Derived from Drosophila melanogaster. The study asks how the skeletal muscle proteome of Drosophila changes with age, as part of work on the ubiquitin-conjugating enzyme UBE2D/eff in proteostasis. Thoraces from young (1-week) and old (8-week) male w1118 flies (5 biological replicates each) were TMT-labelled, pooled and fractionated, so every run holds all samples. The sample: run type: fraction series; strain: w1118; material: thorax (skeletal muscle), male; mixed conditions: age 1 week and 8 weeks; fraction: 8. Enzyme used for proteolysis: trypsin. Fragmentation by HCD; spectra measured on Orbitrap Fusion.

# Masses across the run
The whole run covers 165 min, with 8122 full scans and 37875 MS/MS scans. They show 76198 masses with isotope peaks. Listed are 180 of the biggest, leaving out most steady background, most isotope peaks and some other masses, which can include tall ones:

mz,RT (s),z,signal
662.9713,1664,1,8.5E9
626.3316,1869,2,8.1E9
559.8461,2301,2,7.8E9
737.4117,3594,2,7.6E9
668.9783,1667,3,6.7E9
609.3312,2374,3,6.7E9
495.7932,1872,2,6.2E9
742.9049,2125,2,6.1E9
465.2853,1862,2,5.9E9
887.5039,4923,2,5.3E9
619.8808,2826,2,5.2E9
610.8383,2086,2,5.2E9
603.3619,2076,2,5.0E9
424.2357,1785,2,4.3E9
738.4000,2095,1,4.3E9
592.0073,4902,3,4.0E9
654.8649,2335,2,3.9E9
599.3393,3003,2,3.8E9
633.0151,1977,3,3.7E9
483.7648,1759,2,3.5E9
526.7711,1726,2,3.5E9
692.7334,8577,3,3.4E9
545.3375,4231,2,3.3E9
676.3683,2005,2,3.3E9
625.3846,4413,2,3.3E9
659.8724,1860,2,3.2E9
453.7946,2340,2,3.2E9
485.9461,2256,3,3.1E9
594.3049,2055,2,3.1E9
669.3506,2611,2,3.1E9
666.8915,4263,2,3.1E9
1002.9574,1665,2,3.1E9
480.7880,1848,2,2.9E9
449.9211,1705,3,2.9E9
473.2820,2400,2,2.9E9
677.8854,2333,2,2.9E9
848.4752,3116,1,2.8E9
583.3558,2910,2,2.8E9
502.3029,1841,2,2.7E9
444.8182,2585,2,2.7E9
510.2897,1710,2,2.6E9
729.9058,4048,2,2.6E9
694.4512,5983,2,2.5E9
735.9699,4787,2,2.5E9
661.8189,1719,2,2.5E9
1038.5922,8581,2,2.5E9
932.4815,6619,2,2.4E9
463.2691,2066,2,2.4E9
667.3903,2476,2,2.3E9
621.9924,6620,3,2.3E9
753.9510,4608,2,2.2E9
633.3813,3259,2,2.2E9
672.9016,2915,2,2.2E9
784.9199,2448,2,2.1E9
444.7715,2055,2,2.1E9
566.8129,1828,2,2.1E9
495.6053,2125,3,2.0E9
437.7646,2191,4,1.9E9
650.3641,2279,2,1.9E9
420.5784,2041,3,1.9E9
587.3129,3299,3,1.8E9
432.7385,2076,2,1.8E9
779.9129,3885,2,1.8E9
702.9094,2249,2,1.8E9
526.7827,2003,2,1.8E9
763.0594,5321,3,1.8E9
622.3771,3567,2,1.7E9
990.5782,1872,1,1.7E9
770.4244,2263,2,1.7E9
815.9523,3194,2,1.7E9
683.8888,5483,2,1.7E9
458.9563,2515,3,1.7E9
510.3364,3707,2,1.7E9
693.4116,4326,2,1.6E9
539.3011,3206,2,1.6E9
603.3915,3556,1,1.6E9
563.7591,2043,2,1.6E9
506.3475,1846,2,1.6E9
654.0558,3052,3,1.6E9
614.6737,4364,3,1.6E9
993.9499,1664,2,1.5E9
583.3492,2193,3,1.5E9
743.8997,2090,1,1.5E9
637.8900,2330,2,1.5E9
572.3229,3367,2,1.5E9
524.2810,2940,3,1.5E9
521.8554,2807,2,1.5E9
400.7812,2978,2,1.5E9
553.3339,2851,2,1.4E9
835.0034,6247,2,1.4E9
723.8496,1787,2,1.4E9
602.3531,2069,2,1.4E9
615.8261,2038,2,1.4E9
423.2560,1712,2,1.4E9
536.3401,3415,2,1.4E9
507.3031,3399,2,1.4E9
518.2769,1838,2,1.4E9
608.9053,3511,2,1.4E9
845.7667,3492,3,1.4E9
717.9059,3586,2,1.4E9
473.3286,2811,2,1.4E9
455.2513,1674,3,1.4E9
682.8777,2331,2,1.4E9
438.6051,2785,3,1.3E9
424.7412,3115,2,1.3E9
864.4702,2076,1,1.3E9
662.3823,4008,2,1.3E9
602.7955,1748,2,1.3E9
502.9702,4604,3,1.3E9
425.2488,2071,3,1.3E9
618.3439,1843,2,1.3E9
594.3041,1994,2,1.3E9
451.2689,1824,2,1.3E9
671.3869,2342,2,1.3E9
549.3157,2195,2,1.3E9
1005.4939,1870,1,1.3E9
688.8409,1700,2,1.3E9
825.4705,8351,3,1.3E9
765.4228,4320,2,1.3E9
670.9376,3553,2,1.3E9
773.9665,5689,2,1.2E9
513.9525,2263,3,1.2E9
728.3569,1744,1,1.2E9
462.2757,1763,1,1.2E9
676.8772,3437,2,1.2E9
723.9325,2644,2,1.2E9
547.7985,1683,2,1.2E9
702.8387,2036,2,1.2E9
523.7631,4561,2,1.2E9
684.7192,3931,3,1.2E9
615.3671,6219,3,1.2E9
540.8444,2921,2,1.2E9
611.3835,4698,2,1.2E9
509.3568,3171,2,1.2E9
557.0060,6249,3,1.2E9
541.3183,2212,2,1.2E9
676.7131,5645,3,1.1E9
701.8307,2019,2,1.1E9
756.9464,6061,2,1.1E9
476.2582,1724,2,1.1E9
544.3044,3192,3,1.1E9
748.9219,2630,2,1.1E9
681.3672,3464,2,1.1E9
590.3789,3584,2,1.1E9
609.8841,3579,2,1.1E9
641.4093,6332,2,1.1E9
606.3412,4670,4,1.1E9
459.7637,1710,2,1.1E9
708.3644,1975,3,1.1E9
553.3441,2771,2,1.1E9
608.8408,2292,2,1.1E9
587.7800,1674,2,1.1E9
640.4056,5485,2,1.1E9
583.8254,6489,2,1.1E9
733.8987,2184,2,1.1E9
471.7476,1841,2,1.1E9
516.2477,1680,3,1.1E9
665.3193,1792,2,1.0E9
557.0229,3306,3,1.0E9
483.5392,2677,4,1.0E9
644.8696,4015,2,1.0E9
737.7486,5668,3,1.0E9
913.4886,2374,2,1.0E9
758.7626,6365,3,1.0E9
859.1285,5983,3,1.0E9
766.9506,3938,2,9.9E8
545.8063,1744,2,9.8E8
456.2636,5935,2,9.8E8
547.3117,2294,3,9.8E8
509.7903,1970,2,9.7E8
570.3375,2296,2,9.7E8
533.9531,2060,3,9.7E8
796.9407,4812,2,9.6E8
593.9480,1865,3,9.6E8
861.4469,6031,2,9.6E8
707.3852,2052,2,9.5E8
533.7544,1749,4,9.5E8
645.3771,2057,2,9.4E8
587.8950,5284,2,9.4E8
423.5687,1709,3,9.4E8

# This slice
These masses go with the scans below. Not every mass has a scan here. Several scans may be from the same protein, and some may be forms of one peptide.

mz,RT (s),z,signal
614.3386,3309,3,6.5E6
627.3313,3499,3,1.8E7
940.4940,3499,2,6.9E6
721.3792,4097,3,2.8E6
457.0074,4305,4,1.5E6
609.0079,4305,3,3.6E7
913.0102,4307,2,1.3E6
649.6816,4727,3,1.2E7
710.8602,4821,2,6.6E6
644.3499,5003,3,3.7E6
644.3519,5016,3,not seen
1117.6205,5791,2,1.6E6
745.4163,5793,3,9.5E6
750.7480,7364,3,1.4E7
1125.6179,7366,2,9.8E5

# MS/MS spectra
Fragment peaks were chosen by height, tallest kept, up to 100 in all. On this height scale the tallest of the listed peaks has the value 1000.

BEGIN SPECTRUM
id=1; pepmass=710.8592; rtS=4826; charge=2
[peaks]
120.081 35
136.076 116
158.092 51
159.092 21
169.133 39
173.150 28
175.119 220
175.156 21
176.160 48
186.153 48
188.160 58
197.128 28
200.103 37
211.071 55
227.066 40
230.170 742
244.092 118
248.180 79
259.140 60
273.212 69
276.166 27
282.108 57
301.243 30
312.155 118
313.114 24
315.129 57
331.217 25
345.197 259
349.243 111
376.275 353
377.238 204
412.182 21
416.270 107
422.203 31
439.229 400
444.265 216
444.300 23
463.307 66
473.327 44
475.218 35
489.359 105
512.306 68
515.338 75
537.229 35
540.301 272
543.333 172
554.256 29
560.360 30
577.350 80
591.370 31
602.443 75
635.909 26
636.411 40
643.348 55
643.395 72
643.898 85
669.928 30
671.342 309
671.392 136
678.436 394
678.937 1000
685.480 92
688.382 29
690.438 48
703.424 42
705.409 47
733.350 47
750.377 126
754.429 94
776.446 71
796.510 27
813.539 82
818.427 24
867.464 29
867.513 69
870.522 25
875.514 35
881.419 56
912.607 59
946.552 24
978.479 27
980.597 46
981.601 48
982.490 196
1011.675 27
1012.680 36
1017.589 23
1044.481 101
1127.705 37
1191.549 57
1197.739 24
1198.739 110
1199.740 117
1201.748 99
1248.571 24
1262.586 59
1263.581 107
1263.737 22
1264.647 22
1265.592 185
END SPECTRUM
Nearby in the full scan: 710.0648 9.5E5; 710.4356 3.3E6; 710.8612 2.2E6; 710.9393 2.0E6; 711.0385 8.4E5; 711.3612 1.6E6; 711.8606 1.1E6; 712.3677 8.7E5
Likeliest peptide: (+229.16)-FYMPVDYTR
Chance of being right: 99%
Protein: Larval serum protein 1 beta chain (Lsp1beta, P11996) (or a close relative)
Marked peaks: [(120.081, "immonium F"), (136.076, "immonium Y"), (158.092, "y1-NH3"), (175.119, "y1"), (230.170, "tag ion"), (259.140, "y2-NH3"), (276.166, "y2"), (312.155, "internal PVD"), (349.243, "a1"), (377.238, "b1"), (422.203, "y3-NH3"), (439.229, "y3"), (475.218, "internal PVDY"), (512.306, "a2"), (537.229, "y4-NH3"), (540.301, "b2"), (554.256, "y4"), (643.348, "a3"), (671.342, "b3"), (733.350, "y6-NH3"), (750.377, "y6"), (867.464, "b5"), (881.419, "y7"), (982.490, "b6"), (1044.481, "y8")]
Looks chimeric with: (+229.16)-DVVQM(+15.99)LIK(+229.16) (2+), giving y1 376.275, b2 444.265, y2 489.359, b3 543.333, y3 602.443, b4 671.392, b5 818.427

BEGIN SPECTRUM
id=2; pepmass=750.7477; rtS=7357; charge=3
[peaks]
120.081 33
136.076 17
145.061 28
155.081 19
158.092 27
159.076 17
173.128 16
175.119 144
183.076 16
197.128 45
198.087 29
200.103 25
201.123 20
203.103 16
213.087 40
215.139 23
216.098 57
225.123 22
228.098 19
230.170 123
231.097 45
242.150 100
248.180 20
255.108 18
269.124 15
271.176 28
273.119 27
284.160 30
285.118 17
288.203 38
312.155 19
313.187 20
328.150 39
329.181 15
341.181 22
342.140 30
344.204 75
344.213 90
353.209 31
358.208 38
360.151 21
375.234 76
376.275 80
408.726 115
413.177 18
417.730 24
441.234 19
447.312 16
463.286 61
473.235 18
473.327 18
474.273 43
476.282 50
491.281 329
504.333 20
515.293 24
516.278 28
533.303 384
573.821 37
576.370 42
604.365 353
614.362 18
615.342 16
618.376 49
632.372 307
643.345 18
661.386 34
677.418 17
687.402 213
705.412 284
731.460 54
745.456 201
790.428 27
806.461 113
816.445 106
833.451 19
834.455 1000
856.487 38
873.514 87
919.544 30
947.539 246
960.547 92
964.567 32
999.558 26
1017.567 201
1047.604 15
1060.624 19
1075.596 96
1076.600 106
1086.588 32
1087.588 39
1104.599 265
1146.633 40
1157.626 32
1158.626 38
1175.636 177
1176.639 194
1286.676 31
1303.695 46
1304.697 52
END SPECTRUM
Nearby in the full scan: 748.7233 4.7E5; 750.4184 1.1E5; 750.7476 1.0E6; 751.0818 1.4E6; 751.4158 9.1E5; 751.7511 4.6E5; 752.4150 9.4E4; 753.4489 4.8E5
Likeliest peptide: (+229.16)-NFLTELQASGSQLVGTSLR
Chance of being right: 99%
Protein: Nuclear protein localization protein 4 homolog (Npl4, Q9VBP9)
Marked peaks: [(120.081, "immonium F"), (145.061, "internal SG"), (158.092, "y1-NH3"), (159.076, "internal AS"), (173.128, "internal SL-CO"), (175.119, "y1"), (197.128, "internal LT-H2O"), (198.087, "internal SQ-H2O"), (200.103, "internal QA"), (201.123, "internal SL"), (203.103, "internal TE-CO"), (213.087, "internal TE-H2O"), (215.139, "internal LT"), (216.098, "internal SQ"), (230.170, "tag ion"), (231.097, "internal TE"), (242.150, "internal LQ"), (255.108, "internal GSQ-H2O"), (271.176, "y2-NH3"), (273.119, "internal GSQ"), (288.203, "y2"), (313.187, "internal LQA"), (329.181, "internal SQL"), (344.213, "b1"), (358.208, "y3-NH3"), (360.151, "internal SGSQ"), (375.234, "y3"), (463.286, "a2"), (476.282, "y4"), (491.281, "b2"), (515.293, "y5-H2O"), (516.278, "y5-NH3"), (533.303, "y5"), (576.370, "a3"), (604.365, "b3"), (614.362, "y6-H2O"), (615.342, "y6-NH3"), (632.372, "y6"), (643.345, "y13-H2O^2"), (677.418, "a4"), (687.402, "b4-H2O"), (705.412, "b4"), (745.456, "y7"), (806.461, "a5"), (816.445, "b5-H2O"), (834.455, "b5"), (856.487, "y8-NH3"), (873.514, "y8"), (919.544, "a6"), (947.539, "b6"), (960.547, "y9"), (999.558, "y10-H2O"), (1017.567, "y10"), (1047.604, "a7"), (1075.596, "b7"), (1076.600, "b7+i"), (1086.588, "y11-H2O"), (1087.588, "y11-H2O+i"), (1104.599, "y11"), (1146.633, "b8"), (1157.626, "y12-H2O"), (1158.626, "y12-H2O+i"), (1175.636, "y12"), (1176.639, "y12+i"), (1286.676, "y13-NH3"), (1303.695, "y13"), (1304.697, "y13+i")]

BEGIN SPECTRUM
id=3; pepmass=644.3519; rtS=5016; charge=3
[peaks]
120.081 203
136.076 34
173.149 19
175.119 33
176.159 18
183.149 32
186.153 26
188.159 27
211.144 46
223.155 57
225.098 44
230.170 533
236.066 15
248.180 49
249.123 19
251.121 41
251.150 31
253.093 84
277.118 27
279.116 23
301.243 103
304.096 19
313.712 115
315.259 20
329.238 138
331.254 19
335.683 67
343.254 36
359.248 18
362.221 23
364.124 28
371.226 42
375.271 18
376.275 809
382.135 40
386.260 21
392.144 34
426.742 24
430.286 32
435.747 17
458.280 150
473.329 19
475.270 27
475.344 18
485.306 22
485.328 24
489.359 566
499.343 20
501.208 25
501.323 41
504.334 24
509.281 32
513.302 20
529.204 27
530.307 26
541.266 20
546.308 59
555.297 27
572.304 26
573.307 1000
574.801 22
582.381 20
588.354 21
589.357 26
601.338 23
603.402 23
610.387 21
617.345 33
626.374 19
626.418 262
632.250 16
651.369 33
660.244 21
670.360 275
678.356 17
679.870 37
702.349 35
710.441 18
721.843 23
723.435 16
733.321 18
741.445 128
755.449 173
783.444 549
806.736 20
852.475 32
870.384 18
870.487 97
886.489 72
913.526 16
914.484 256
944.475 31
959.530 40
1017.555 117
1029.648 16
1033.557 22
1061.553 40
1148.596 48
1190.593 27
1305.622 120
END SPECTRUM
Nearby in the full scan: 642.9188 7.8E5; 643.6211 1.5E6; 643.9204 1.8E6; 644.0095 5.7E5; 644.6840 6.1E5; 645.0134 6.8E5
Likeliest peptide: (+229.16)-VEDPLMFEDHIK(+229.16)
Chance of being right: 99%
Protein: Larval serum protein 1 beta chain (Lsp1beta, P11996)
Marked peaks: [(120.081, "immonium F"), (183.149, "internal PL-CO"), (211.144, "internal PL"), (223.155, "internal HI-CO"), (225.098, "internal DH-CO"), (230.170, "tag ion"), (249.123, "internal FE-CO"), (251.121, "internal MF-CO"), (251.150, "internal HI"), (253.093, "internal DH"), (277.118, "internal FE"), (279.116, "internal MF"), (301.243, "a1"), (313.712, "y3^2"), (329.238, "b1"), (359.248, "y1-NH3"), (362.221, "y4-H2O^2"), (364.124, "internal EDH-H2O"), (371.226, "y4^2"), (376.275, "y1"), (382.135, "internal EDH"), (392.144, "internal FED"), (426.742, "y5-H2O^2"), (430.286, "a2"), (435.747, "y5^2"), (458.280, "b2"), (489.359, "y2"), (509.281, "y6^2"), (529.204, "internal FEDH"), (555.297, "b3-H2O"), (573.307, "b3"), (574.801, "y7^2"), (626.418, "y3"), (670.360, "b4"), (679.870, "y9^2"), (721.843, "b10^2"), (723.435, "y4-H2O"), (733.321, "internal PLMFED"), (741.445, "y4"), (755.449, "a5"), (783.444, "b5"), (852.475, "y5-H2O"), (870.487, "y5"), (886.489, "a6"), (914.484, "b6"), (1017.555, "y6"), (1033.557, "a7"), (1061.553, "b7"), (1148.596, "y7"), (1190.593, "b8"), (1305.622, "b9")]

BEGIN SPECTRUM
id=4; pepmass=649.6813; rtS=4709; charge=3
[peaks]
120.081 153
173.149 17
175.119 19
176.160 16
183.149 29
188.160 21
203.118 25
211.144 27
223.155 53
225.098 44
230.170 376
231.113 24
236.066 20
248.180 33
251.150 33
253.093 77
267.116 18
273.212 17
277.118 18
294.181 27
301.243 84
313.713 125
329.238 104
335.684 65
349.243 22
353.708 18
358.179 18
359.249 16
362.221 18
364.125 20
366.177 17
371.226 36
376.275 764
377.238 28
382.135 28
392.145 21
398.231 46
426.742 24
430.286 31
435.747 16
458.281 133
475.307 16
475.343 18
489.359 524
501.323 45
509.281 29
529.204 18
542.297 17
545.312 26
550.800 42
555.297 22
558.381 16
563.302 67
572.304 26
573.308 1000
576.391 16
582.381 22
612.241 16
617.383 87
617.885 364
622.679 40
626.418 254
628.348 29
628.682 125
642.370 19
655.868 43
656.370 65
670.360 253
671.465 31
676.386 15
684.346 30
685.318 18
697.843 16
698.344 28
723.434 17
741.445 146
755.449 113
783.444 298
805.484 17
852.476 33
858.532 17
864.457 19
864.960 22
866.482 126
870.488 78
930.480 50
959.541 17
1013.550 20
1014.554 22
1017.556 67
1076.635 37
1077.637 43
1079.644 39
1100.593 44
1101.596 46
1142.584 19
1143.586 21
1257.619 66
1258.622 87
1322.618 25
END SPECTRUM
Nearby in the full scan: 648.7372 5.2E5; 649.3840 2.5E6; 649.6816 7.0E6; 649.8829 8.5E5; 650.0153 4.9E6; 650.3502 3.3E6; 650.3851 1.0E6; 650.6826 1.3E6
Relative to scan 3, this peptide measures about 15.99 Da heavier. Shared peaks include scan 3's y3, y3^2, y4, y4^2, y5, y5^2, y6 and y6^2. Shifted by that mass: that scan's b6 to 930.480.
Likeliest peptide: (+229.16)-VEDPLM(+15.99)FEDHIK(+229.16)
Chance of being right: 99%
Protein: Larval serum protein 1 beta chain (Lsp1beta, P11996)
Marked peaks: [(120.081, "immonium F"), (183.149, "internal PL-CO"), (211.144, "internal PL"), (223.155, "internal HI-CO"), (225.098, "internal DH-CO"), (230.170, "tag ion"), (251.150, "internal HI"), (253.093, "internal DH"), (277.118, "internal FE"), (301.243, "a1"), (313.713, "y3^2"), (329.238, "b1"), (358.179, "internal PLM(+15.99)"), (359.249, "y1-NH3"), (362.221, "y4-H2O^2"), (364.125, "internal EDH-H2O"), (366.177, "internal DHI"), (371.226, "y4^2"), (376.275, "y1"), (382.135, "internal EDH"), (392.145, "internal FED"), (426.742, "y5-H2O^2"), (430.286, "a2"), (435.747, "y5^2"), (458.281, "b2"), (489.359, "y2"), (509.281, "y6^2"), (529.204, "internal FEDH"), (545.312, "a3"), (555.297, "b3-H2O"), (573.308, "b3"), (626.418, "y3"), (628.348, "precursor-CH4SO^3"), (642.370, "a4"), (670.360, "b4"), (723.434, "y4-H2O"), (741.445, "y4"), (755.449, "a5"), (783.444, "b5"), (852.476, "y5-H2O"), (866.482, "b6-CH4SO"), (870.488, "y5"), (930.480, "b6"), (1013.550, "b7-CH4SO"), (1014.554, "b7-CH4SO+i"), (1017.556, "y6"), (1100.593, "y7-CH4SO"), (1101.596, "y7-CH4SO+i"), (1142.584, "b8-CH4SO"), (1143.586, "b8-CH4SO+i"), (1257.619, "b9-CH4SO"), (1258.622, "b9-CH4SO+i")]

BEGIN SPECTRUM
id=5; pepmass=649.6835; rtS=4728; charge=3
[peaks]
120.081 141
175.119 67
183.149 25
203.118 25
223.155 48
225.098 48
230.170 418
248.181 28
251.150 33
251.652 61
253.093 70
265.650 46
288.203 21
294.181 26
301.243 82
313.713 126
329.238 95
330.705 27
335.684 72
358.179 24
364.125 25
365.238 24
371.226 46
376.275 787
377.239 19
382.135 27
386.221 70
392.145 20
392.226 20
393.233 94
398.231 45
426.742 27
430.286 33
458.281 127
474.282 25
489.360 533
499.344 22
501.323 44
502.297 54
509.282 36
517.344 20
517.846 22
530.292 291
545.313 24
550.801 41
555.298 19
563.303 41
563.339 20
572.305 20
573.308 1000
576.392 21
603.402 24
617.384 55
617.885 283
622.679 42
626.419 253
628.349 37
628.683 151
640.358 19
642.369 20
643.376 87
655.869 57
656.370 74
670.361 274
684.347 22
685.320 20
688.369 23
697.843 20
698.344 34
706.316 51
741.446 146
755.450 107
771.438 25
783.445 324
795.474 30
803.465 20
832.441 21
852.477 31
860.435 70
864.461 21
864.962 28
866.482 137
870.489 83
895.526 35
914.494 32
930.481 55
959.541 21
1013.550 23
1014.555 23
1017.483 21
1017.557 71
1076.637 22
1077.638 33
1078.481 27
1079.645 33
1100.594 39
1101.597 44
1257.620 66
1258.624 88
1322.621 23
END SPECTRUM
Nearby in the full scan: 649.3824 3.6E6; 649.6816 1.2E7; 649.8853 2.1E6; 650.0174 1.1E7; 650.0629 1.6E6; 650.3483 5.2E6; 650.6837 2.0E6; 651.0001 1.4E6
Same precursor as scan 4 and at about the same time. The peaks in common include scan 4's y2, y3, y3^2, y4, y4^2, y5, y6 and y6^2.
Likeliest peptide: (+229.16)-VEDPLM(+15.99)FEDHIK(+229.16)
Chance of being right: 99%
Protein: Larval serum protein 1 beta chain (Lsp1beta, P11996)
Marked peaks: [(120.081, "immonium F"), (223.155, "internal HI-CO"), (225.098, "internal DH-CO"), (230.170, "tag ion"), (251.150, "internal HI"), (253.093, "internal DH"), (301.243, "a1"), (313.713, "y3^2"), (329.238, "b1"), (358.179, "internal PLM(+15.99)"), (364.125, "internal EDH-H2O"), (371.226, "y4^2"), (376.275, "y1"), (382.135, "internal EDH"), (392.145, "internal FED"), (426.742, "y5-H2O^2"), (430.286, "a2"), (458.281, "b2"), (489.360, "y2"), (509.282, "y6^2"), (545.313, "a3"), (555.298, "b3-H2O"), (573.308, "b3"), (626.419, "y3"), (628.349, "precursor-CH4SO^3"), (642.369, "a4"), (670.361, "b4"), (741.446, "y4"), (755.450, "a5"), (783.445, "b5"), (852.477, "y5-H2O"), (866.482, "b6-CH4SO"), (870.489, "y5"), (930.481, "b6"), (1013.550, "b7-CH4SO"), (1014.555, "b7-CH4SO+i"), (1017.557, "y6"), (1100.594, "y7-CH4SO"), (1101.597, "y7-CH4SO+i"), (1257.620, "b9-CH4SO"), (1258.624, "b9-CH4SO+i")]

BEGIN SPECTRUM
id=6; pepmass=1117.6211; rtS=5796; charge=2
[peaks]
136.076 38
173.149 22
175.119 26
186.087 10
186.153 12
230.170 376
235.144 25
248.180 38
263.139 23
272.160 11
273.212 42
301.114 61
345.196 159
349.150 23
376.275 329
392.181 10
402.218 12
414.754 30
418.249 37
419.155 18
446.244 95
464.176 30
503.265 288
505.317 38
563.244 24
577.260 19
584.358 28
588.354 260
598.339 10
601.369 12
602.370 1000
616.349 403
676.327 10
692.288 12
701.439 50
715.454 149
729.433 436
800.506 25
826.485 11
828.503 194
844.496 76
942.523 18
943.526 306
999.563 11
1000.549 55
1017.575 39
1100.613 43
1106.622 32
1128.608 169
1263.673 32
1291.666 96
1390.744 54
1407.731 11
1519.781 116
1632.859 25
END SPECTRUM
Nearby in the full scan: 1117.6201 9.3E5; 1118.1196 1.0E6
Likeliest peptide: (+229.16)-DTGILVDGQYVEIPEK(+229.16)
Chance of being right: 99%
Protein: Large ribosomal subunit protein mL41 (mRpL41, Q7JZM8)
Marked peaks: [(136.076, "immonium Y"), (186.087, "internal GQ"), (230.170, "tag ion"), (235.144, "internal YV-CO"), (263.139, "internal YV"), (272.160, "internal TGI"), (301.114, "internal DGQ"), (345.196, "b1"), (349.150, "internal GQY"), (376.275, "y1"), (392.181, "internal YVE"), (418.249, "a2"), (446.244, "b2"), (464.176, "internal DGQY"), (503.265, "b3"), (505.317, "y2"), (584.358, "y3-H2O"), (588.354, "a4"), (598.339, "b4-H2O"), (602.370, "y3"), (616.349, "b4"), (701.439, "a5"), (715.454, "y4"), (729.433, "b5"), (800.506, "a6"), (826.485, "y5-H2O"), (828.503, "b6"), (844.496, "y5"), (943.526, "b7"), (1000.549, "b8"), (1100.613, "a9"), (1106.622, "y7"), (1128.608, "b9"), (1263.673, "a10"), (1291.666, "b10"), (1390.744, "b11"), (1519.781, "b12"), (1632.859, "b13")]

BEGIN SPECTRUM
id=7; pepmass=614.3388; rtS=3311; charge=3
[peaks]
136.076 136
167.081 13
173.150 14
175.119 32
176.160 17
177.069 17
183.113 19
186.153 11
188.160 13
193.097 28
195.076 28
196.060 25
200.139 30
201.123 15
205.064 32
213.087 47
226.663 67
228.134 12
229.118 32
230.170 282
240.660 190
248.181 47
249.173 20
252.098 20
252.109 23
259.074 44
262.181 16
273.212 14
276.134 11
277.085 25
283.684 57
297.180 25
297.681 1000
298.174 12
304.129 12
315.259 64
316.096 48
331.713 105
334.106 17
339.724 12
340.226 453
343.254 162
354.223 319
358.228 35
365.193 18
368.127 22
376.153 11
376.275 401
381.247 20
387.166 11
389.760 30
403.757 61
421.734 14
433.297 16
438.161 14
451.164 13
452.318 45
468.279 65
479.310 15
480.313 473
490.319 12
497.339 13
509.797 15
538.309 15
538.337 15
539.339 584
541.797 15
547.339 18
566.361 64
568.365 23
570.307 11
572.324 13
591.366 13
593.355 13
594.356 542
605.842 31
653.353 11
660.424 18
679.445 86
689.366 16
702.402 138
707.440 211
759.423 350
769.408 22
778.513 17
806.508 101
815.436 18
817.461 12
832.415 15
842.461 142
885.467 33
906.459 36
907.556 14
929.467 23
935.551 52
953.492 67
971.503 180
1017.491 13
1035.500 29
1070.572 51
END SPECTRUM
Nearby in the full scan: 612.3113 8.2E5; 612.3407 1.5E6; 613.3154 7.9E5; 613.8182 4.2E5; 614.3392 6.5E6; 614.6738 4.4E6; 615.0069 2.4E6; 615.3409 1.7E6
Likeliest peptide: (+229.16)-IHNIVEM(+15.99)GYYK(+229.16)
Chance of being right: 99%
Protein: Larval serum protein 1 beta chain (Lsp1beta, P11996)
Marked peaks: [(136.076, "immonium Y"), (177.069, "internal M(+15.99)G-CO"), (200.139, "internal NI-CO"), (201.123, "internal VE-CO"), (205.064, "internal M(+15.99)G"), (228.134, "internal NI"), (229.118, "internal VE"), (230.170, "tag ion"), (240.660, "b2^2"), (252.109, "internal HN"), (259.074, "internal EM(+15.99)-H2O"), (277.085, "internal EM(+15.99)"), (297.681, "b3^2"), (315.259, "a1"), (316.096, "internal EM(+15.99)G-H2O"), (334.106, "internal EM(+15.99)G"), (343.254, "b1"), (354.223, "b4^2"), (365.193, "internal HNI"), (368.127, "internal M(+15.99)GY"), (376.153, "internal VEM(+15.99)"), (376.275, "y1"), (403.757, "b5^2"), (452.318, "a2"), (468.279, "b6^2"), (480.313, "b2"), (539.339, "y2"), (541.797, "b7^2"), (566.361, "a3"), (570.307, "b8^2"), (594.356, "b3"), (679.445, "a4"), (702.402, "y3"), (707.440, "b4"), (759.423, "y4"), (778.513, "a5"), (806.508, "b5"), (842.461, "y5-CH4SO"), (906.459, "y5"), (907.556, "a6"), (935.551, "b6"), (971.503, "y6-CH4SO"), (1017.491, "y6-H2O"), (1035.500, "y6"), (1070.572, "y7-CH4SO")]

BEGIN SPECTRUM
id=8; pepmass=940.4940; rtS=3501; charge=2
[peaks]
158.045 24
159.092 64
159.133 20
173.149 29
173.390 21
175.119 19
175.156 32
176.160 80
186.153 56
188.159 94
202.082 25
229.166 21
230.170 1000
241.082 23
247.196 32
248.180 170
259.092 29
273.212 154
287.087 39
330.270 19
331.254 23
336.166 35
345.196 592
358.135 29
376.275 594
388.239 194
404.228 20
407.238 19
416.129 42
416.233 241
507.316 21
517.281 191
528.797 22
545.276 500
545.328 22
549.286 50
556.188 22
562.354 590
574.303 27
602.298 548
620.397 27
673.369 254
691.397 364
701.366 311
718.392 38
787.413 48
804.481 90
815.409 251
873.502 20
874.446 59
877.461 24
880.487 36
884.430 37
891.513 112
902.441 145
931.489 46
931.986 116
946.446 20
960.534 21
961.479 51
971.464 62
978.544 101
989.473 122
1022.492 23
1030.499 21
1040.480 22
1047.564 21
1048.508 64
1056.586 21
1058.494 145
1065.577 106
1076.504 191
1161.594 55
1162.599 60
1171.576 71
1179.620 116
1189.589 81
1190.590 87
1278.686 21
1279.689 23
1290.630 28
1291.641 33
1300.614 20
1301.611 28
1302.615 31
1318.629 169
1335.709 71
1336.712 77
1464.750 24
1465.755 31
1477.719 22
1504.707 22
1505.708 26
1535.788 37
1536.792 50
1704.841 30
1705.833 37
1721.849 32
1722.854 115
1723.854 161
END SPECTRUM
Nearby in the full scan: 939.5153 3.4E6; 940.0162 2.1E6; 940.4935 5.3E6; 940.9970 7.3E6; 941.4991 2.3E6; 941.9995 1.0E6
Likeliest peptide: (+229.16)-DAEGVNSSSIEWK(+229.16)
Chance of being right: 99%
Protein: Periodic tryptophan protein 1 homolog (nclb, A1Z8D0)
Marked peaks: [(159.092, "immonium W"), (202.082, "internal NS"), (230.170, "tag ion"), (345.196, "b1"), (376.275, "y1"), (388.239, "a2"), (416.233, "b2"), (517.281, "a3"), (545.276, "b3"), (545.328, "y2-NH3"), (562.354, "y2"), (574.303, "a4"), (602.298, "b4"), (673.369, "a5"), (691.397, "y3"), (701.366, "b5"), (787.413, "a6"), (804.481, "y4"), (815.409, "b6"), (873.502, "y5-H2O"), (874.446, "a7"), (884.430, "b7-H2O"), (891.513, "y5"), (902.441, "b7"), (931.489, "precursor-H2O^2"), (931.986, "precursor-NH3^2"), (960.534, "y6-H2O"), (961.479, "a8"), (971.464, "b8-H2O"), (978.544, "y6"), (989.473, "b8"), (1047.564, "y7-H2O"), (1048.508, "a9"), (1058.494, "b9-H2O"), (1065.577, "y7"), (1076.504, "b9"), (1161.594, "a10"), (1162.599, "y8-NH3"), (1171.576, "b10-H2O"), (1179.620, "y8"), (1189.589, "b10"), (1190.590, "b10+i"), (1278.686, "y9"), (1279.689, "y9+i"), (1290.630, "a11"), (1291.641, "a11+i"), (1300.614, "b11-H2O"), (1301.611, "b11-NH3"), (1302.615, "b11-NH3+i"), (1318.629, "b11"), (1335.709, "y10"), (1336.712, "y10+i"), (1464.750, "y11"), (1465.755, "y11+i"), (1504.707, "b12"), (1505.708, "b12+i"), (1535.788, "y12"), (1536.792, "y12+i")]

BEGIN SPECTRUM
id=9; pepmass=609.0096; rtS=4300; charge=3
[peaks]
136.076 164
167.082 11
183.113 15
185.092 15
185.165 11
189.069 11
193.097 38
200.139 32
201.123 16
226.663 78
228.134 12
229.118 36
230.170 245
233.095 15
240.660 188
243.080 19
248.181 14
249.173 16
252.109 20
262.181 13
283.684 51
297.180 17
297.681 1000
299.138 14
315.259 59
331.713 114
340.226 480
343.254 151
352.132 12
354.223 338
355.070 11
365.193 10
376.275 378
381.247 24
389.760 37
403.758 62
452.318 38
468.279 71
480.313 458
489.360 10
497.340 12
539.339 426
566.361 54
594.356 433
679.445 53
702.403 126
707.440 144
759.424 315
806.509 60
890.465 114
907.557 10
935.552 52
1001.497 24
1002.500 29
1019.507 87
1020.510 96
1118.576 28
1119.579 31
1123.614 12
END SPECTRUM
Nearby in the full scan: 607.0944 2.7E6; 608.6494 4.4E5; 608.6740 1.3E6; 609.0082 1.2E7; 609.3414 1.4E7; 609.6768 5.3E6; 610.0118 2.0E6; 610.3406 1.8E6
Compared with scan 7, this peptide measures about 15.99 Da lighter. Recurring here: scan 7's b5, b5^2, b6, b6^2, y1, y2, y3 and y4. Shifted by that mass: scan 7's y5 to 890.465, y6 to 1019.507.
Likeliest peptide: (+229.16)-IHNIVEMGYYK(+229.16)
Chance of being right: 99%
Protein: Larval serum protein 1 beta chain (Lsp1beta, P11996)
Marked peaks: [(136.076, "immonium Y"), (189.069, "internal MG"), (200.139, "internal NI-CO"), (201.123, "internal VE-CO"), (228.134, "internal NI"), (229.118, "internal VE"), (230.170, "tag ion"), (240.660, "b2^2"), (252.109, "internal HN"), (297.681, "b3^2"), (315.259, "a1"), (343.254, "b1"), (352.132, "internal MGY"), (354.223, "b4^2"), (365.193, "internal HNI"), (376.275, "y1"), (403.758, "b5^2"), (452.318, "a2"), (468.279, "b6^2"), (480.313, "b2"), (539.339, "y2"), (566.361, "a3"), (594.356, "b3"), (679.445, "a4"), (702.403, "y3"), (707.440, "b4"), (759.424, "y4"), (806.509, "b5"), (890.465, "y5"), (907.557, "a6"), (935.552, "b6"), (1001.497, "y6-H2O"), (1002.500, "y6-H2O+i"), (1019.507, "y6"), (1020.510, "y6+i"), (1118.576, "y7"), (1119.579, "y7+i"), (1123.614, "b8")]

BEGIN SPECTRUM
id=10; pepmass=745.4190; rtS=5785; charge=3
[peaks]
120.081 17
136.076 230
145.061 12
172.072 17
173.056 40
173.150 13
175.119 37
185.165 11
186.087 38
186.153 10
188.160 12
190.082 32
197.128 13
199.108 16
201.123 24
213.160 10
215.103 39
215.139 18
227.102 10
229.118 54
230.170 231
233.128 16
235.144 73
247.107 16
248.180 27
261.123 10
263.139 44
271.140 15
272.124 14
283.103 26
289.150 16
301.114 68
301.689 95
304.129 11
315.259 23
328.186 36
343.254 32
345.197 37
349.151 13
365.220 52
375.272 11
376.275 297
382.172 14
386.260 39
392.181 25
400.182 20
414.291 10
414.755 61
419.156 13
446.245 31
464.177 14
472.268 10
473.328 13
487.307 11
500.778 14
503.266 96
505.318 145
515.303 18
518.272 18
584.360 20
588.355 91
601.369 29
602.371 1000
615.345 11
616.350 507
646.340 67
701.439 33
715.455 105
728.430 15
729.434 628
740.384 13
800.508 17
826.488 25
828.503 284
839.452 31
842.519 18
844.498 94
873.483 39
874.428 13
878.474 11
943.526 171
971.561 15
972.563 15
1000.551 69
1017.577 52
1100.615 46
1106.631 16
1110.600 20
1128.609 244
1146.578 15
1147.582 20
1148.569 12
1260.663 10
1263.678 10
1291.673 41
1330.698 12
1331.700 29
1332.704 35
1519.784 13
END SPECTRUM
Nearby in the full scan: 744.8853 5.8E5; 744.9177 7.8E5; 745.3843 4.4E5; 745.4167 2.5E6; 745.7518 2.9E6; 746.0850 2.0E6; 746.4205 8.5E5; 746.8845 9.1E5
Same neutral mass as scan 6, at another charge and at about the same time. Recurring here: that scan's b10, b12, y1, y2, y3, y4, y5 and y7.
Likeliest peptide: (+229.16)-DTGILVDGQYVEIPEK(+229.16)
Chance of being right: 99%
Protein: Large ribosomal subunit protein mL41 (mRpL41, Q7JZM8)
Marked peaks: [(136.076, "immonium Y"), (145.061, "internal DG-CO"), (173.056, "internal DG"), (185.165, "internal LV-CO"), (186.087, "internal GQ"), (199.108, "internal PE-CO"), (201.123, "internal VE-CO"), (213.160, "internal LV"), (215.103, "internal VD"), (227.102, "internal PE"), (229.118, "internal VE"), (230.170, "tag ion"), (235.144, "internal YV-CO"), (263.139, "internal YV"), (272.124, "internal VDG"), (301.114, "internal DGQ"), (301.689, "y3^2"), (328.186, "internal LVD"), (345.197, "b1"), (349.151, "internal GQY"), (376.275, "y1"), (392.181, "internal YVE"), (400.182, "internal VDGQ"), (446.245, "b2"), (464.177, "internal DGQY"), (487.307, "y2-H2O"), (503.266, "b3"), (505.318, "y2"), (584.360, "y3-H2O"), (588.355, "a4"), (602.371, "y3"), (616.350, "b4"), (701.439, "a5"), (715.455, "y4"), (729.434, "b5"), (800.508, "a6"), (826.488, "y5-H2O"), (828.503, "b6"), (844.498, "y5"), (943.526, "b7"), (972.563, "a8"), (1000.551, "b8"), (1100.615, "a9"), (1106.631, "y7"), (1110.600, "b9-H2O"), (1128.609, "b9"), (1263.678, "a10"), (1291.673, "b10"), (1519.784, "b12")]

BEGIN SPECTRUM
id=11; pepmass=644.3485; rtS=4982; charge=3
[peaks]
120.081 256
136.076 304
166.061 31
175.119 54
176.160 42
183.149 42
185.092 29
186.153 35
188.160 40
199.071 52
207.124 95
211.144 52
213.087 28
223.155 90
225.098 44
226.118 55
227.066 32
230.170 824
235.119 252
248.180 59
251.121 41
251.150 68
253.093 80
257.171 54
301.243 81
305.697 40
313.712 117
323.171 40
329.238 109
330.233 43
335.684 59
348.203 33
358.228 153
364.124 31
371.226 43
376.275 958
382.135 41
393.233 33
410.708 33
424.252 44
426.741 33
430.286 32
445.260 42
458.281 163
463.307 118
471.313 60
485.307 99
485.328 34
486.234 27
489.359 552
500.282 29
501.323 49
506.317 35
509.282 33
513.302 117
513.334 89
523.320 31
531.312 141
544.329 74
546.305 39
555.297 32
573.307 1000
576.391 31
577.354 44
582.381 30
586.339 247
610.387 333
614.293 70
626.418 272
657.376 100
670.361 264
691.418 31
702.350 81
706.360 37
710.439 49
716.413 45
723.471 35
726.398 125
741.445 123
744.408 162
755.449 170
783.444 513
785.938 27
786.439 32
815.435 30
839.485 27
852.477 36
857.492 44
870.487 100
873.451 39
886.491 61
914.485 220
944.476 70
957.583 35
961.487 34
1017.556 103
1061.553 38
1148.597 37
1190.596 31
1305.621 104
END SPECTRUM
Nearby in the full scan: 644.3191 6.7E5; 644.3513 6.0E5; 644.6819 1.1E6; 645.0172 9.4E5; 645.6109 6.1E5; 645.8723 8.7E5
The same precursor as scan 3. Shared peaks include scan 3's y3, y3^2, y4, y4^2, y5, y6, y6^2 and y7.
Likeliest peptide: (+229.16)-VEDPLMFEDHIK(+229.16)
Chance of being right: 99%
Protein: Larval serum protein 1 beta chain (Lsp1beta, P11996)
Marked peaks: [(120.081, "immonium F"), (183.149, "internal PL-CO"), (185.092, "internal DP-CO"), (211.144, "internal PL"), (213.087, "internal DP"), (223.155, "internal HI-CO"), (225.098, "internal DH-CO"), (230.170, "tag ion"), (251.150, "internal HI"), (253.093, "internal DH"), (301.243, "a1"), (313.712, "y3^2"), (329.238, "b1"), (364.124, "internal EDH-H2O"), (371.226, "y4^2"), (376.275, "y1"), (382.135, "internal EDH"), (426.741, "y5-H2O^2"), (430.286, "a2"), (458.281, "b2"), (489.359, "y2"), (500.282, "y6-H2O^2"), (509.282, "y6^2"), (555.297, "b3-H2O"), (573.307, "b3"), (626.418, "y3"), (670.361, "b4"), (741.445, "y4"), (755.449, "a5"), (783.444, "b5"), (852.477, "y5-H2O"), (870.487, "y5"), (886.491, "a6"), (914.485, "b6"), (1017.556, "y6"), (1061.553, "b7"), (1148.597, "y7"), (1190.596, "b8"), (1305.621, "b9")]

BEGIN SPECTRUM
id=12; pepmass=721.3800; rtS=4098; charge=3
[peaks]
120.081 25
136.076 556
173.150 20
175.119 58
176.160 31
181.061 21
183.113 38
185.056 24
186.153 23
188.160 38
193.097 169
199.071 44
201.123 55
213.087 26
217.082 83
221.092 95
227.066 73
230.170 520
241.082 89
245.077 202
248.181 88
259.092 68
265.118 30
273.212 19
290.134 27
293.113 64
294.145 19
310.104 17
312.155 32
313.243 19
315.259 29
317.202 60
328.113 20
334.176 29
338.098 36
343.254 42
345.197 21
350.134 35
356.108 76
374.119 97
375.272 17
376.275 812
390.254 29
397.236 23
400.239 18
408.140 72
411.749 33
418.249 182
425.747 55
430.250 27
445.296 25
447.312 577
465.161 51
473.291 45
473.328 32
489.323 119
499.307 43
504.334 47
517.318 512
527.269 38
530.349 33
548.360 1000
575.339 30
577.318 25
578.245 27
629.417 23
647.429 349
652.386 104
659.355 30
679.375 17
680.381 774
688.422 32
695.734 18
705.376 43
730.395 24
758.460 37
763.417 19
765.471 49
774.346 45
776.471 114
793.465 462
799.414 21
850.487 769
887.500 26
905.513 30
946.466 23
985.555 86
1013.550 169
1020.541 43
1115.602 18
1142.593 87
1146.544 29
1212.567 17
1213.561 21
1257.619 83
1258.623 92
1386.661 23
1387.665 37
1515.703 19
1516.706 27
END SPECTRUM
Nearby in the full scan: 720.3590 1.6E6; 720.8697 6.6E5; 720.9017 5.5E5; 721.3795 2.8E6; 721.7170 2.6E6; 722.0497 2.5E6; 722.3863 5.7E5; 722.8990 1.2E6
Likeliest peptide: (+229.16)-STVYLGYEDEEVTAK(+229.16)
Chance of being right: 99%
Protein: Toys are us (trus, Q9VG62)
Marked peaks: [(136.076, "immonium Y"), (183.113, "internal TV-H2O"), (193.097, "internal GY-CO"), (201.123, "internal TV"), (217.082, "internal ED-CO"), (221.092, "internal GY"), (227.066, "internal ED-H2O"), (230.170, "tag ion"), (241.082, "internal EE-H2O"), (245.077, "internal ED"), (259.092, "internal EE"), (265.118, "internal YE-CO"), (293.113, "internal YE"), (317.202, "b1"), (334.176, "internal YLG"), (350.134, "internal GYE"), (356.108, "internal EDE-H2O"), (374.119, "internal EDE"), (376.275, "y1"), (390.254, "a2"), (400.239, "b2-H2O"), (408.140, "internal YED"), (418.249, "b2"), (447.312, "y2"), (465.161, "internal GYED"), (489.323, "a3"), (499.307, "b3-H2O"), (517.318, "b3"), (530.349, "y3-H2O"), (548.360, "y3"), (629.417, "y4-H2O"), (647.429, "y4"), (652.386, "a4"), (680.381, "b4"), (758.460, "y5-H2O"), (765.471, "a5"), (776.471, "y5"), (793.465, "b5"), (850.487, "b6"), (887.500, "y6-H2O"), (905.513, "y6"), (985.555, "a7"), (1013.550, "b7"), (1020.541, "y7"), (1142.593, "b8"), (1257.619, "b9"), (1258.623, "b9+i"), (1386.661, "b10"), (1387.665, "b10+i"), (1515.703, "b11"), (1516.706, "b11+i")]

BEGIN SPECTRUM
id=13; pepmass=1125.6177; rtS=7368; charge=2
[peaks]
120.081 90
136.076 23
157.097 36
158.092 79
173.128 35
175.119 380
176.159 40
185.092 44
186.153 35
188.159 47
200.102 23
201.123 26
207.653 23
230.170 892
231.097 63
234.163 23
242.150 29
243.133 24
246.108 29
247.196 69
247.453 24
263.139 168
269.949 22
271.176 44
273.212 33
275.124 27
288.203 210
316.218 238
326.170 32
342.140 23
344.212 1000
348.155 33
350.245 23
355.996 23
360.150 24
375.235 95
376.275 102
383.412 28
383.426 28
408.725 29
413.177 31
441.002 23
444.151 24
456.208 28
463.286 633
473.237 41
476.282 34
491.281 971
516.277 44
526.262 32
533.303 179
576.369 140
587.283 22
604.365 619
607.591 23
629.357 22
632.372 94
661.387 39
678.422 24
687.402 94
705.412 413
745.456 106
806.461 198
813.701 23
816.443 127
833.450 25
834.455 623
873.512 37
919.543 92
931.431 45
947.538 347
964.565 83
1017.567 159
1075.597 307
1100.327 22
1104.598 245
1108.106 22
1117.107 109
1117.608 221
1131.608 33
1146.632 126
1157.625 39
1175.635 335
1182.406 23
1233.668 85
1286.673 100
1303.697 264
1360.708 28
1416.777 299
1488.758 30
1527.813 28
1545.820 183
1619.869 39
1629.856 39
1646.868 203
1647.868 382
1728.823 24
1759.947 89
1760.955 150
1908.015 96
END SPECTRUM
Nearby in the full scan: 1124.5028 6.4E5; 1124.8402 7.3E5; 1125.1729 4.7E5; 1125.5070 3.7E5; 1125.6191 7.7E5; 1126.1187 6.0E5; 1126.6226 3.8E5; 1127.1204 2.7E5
The same neutral mass as scan 2, in a different charge state and at about the same time. Recurring here: that scan's y5, y6, y7, y8, y10, y11, y12 and y13.
Likeliest peptide: (+229.16)-NFLTELQASGSQLVGTSLR
Chance of being right: 99%
Protein: Nuclear protein localization protein 4 homolog (Npl4, Q9VBP9)
Marked peaks: [(120.081, "immonium F"), (157.097, "internal VG"), (158.092, "y1-NH3"), (173.128, "internal SL-CO"), (175.119, "y1"), (200.102, "internal QA"), (201.123, "internal SL"), (230.170, "tag ion"), (231.097, "internal TE"), (242.150, "internal LQ"), (243.133, "internal EL"), (246.108, "internal GTS"), (271.176, "y2-NH3"), (288.203, "y2"), (316.218, "a1"), (344.212, "b1"), (360.150, "internal SGSQ"), (375.235, "y3"), (463.286, "a2"), (476.282, "y4"), (491.281, "b2"), (516.277, "y5-NH3"), (533.303, "y5"), (576.369, "a3"), (604.365, "b3"), (632.372, "y6"), (687.402, "b4-H2O"), (705.412, "b4"), (745.456, "y7"), (806.461, "a5"), (816.443, "b5-H2O"), (834.455, "b5"), (873.512, "y8"), (919.543, "a6"), (947.538, "b6"), (1017.567, "y10"), (1075.597, "b7"), (1104.598, "y11"), (1117.107, "precursor-NH3^2"), (1117.608, "precursor-NH3^2+i"), (1146.632, "b8"), (1157.625, "y12-H2O"), (1175.635, "y12"), (1233.668, "b9"), (1286.673, "y13-NH3"), (1303.697, "y13"), (1416.777, "y14"), (1488.758, "b12-NH3"), (1527.813, "y15-H2O"), (1545.820, "y15"), (1646.868, "y16"), (1647.868, "y16+i"), (1759.947, "y17"), (1760.955, "y17+i")]

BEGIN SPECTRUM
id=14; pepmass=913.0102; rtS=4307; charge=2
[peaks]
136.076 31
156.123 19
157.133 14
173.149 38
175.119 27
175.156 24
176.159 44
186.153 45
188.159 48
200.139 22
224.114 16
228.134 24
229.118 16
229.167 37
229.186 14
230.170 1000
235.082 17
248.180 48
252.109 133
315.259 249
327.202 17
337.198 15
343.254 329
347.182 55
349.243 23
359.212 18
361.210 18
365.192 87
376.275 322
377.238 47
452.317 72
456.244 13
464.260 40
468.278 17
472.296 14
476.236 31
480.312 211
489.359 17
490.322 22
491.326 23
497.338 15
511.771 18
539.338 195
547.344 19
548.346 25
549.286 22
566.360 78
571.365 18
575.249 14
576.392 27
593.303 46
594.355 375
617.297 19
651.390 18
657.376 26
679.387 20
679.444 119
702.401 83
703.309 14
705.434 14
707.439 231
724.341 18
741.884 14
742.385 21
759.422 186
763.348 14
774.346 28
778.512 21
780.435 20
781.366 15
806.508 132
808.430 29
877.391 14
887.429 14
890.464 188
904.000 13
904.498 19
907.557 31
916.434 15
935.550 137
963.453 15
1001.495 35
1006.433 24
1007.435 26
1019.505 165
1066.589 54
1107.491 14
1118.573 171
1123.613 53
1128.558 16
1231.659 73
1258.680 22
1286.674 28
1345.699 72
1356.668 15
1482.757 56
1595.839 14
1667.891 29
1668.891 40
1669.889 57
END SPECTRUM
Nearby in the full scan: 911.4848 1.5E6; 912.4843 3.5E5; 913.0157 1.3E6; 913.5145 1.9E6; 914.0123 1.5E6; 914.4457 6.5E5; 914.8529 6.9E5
The same neutral mass as scan 9, in a different charge state and at about the same time. Shared peaks include scan 9's b8, y1, y2, y3, y4, y5, y6 and y7.
Likeliest peptide: (+229.16)-IHNIVEMGYYK(+229.16)
Chance of being right: 99%
Protein: Larval serum protein 1 beta chain (Lsp1beta, P11996)
Marked peaks: [(136.076, "immonium Y"), (200.139, "internal NI-CO"), (224.114, "internal HN-CO"), (228.134, "internal NI"), (229.118, "internal VE"), (230.170, "tag ion"), (252.109, "internal HN"), (315.259, "a1"), (327.202, "internal NIV"), (343.254, "b1"), (365.192, "internal HNI"), (376.275, "y1"), (452.317, "a2"), (456.244, "internal NIVE"), (464.260, "internal HNIV"), (468.278, "b6^2"), (480.312, "b2"), (539.338, "y2"), (566.360, "a3"), (594.355, "b3"), (679.444, "a4"), (702.401, "y3"), (707.439, "b4"), (741.884, "y10^2"), (742.385, "y10^2+i"), (759.422, "y4"), (778.512, "a5"), (806.508, "b5"), (890.464, "y5"), (904.000, "precursor-H2O^2"), (904.498, "precursor-NH3^2"), (907.557, "a6"), (935.550, "b6"), (1001.495, "y6-H2O"), (1019.505, "y6"), (1066.589, "b7"), (1118.573, "y7"), (1123.613, "b8"), (1231.659, "y8"), (1258.680, "a9"), (1286.674, "b9"), (1345.699, "y9"), (1482.757, "y10")]

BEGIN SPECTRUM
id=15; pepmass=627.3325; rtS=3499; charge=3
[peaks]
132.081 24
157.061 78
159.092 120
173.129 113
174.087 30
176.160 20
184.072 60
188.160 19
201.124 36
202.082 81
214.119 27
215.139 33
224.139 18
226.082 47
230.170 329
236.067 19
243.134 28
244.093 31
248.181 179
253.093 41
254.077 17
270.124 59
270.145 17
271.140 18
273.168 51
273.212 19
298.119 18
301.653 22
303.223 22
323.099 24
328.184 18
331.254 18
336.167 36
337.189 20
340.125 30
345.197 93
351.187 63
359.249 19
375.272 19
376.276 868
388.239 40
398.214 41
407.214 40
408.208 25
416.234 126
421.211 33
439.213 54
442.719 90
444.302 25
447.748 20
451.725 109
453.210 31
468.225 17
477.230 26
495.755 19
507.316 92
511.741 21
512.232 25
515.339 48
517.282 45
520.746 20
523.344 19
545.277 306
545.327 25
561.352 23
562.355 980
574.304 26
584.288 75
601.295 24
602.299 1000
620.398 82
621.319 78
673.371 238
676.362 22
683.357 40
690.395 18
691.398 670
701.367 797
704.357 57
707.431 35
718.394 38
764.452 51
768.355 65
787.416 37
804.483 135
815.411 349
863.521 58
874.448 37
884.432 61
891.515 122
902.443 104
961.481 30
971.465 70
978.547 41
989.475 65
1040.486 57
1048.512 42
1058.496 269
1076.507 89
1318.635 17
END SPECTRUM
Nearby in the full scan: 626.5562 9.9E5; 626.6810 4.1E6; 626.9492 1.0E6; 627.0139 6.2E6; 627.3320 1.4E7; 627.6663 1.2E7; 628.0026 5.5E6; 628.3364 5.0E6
Same neutral mass as scan 8, at another charge and at about the same time. The peaks in common include scan 8's b9, b11, y1, y2, y3, y4, y5 and y6.
Likeliest peptide: (+229.16)-DAEGVNSSSIEWK(+229.16)
Chance of being right: 99%
Protein: Periodic tryptophan protein 1 homolog (nclb, A1Z8D0)
Marked peaks: [(159.092, "immonium W"), (173.129, "internal SI-CO"), (174.087, "internal NS-CO"), (184.072, "internal NS-H2O"), (201.124, "internal SI"), (202.082, "internal NS"), (214.119, "internal VN"), (215.139, "internal IE-CO"), (230.170, "tag ion"), (243.134, "internal IE"), (271.140, "internal GVN"), (273.168, "y2-NH3^2"), (345.197, "b1"), (359.249, "y1-NH3"), (376.276, "y1"), (388.239, "a2"), (416.234, "b2"), (517.282, "a3"), (545.277, "b3"), (545.327, "y2-NH3"), (562.355, "y2"), (574.304, "a4"), (584.288, "b4-H2O"), (602.299, "b4"), (673.371, "a5"), (683.357, "b5-H2O"), (691.398, "y3"), (701.367, "b5"), (787.416, "a6"), (804.483, "y4"), (815.411, "b6"), (874.448, "a7"), (884.432, "b7-H2O"), (891.515, "y5"), (902.443, "b7"), (961.481, "a8"), (971.465, "b8-H2O"), (978.547, "y6"), (989.475, "b8"), (1048.512, "a9"), (1058.496, "b9-H2O"), (1076.507, "b9"), (1318.635, "b11")]
Looks chimeric with: (+229.16)-YNNM(+15.99)HIVGSPFK(+229.16) (3+), giving y2 523.344, y3 620.398, b3 621.319, y4 707.431, y5 764.452, b4 768.355, y6 863.521

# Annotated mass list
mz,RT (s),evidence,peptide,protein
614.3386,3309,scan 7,(+229.16)-IHNIVEM(+15.99)GYYK(+229.16),Lsp1beta
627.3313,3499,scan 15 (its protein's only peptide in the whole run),(+229.16)-DAEGVNSSSIEWK(+229.16),nclb (rests on one peptide)
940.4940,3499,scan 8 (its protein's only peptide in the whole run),(+229.16)-DAEGVNSSSIEWK(+229.16),nclb (rests on one peptide)
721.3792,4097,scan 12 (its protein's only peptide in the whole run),(+229.16)-STVYLGYEDEEVTAK(+229.16),trus (rests on one peptide)
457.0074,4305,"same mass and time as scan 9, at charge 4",(+229.16)-IHNIVEMGYYK(+229.16),Lsp1beta
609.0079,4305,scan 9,(+229.16)-IHNIVEMGYYK(+229.16),Lsp1beta
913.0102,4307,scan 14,(+229.16)-IHNIVEMGYYK(+229.16),Lsp1beta
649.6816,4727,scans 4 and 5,(+229.16)-VEDPLM(+15.99)FEDHIK(+229.16),Lsp1beta
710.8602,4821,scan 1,(+229.16)-FYMPVDYTR,Lsp1beta (or a close relative)
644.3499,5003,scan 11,(+229.16)-VEDPLMFEDHIK(+229.16),Lsp1beta
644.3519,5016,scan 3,(+229.16)-VEDPLMFEDHIK(+229.16),Lsp1beta
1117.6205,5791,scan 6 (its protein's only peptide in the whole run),(+229.16)-DTGILVDGQYVEIPEK(+229.16),mRpL41 (rests on one peptide)
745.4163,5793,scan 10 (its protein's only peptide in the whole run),(+229.16)-DTGILVDGQYVEIPEK(+229.16),mRpL41 (rests on one peptide)
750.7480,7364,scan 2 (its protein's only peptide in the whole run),(+229.16)-NFLTELQASGSQLVGTSLR,Npl4 (rests on one peptide)
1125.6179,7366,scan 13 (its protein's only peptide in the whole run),(+229.16)-NFLTELQASGSQLVGTSLR,Npl4 (rests on one peptide)

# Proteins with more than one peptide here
- Scans 1, 3, 4, 5, 7, 9, 11 and 14: 3 peptides of Larval serum protein 1 beta chain (Lsp1beta, P11996). These scans cover residues 46-57, 268-276 and 403-413 of its 789 residues. 1 of the peptides could also come from a close relative.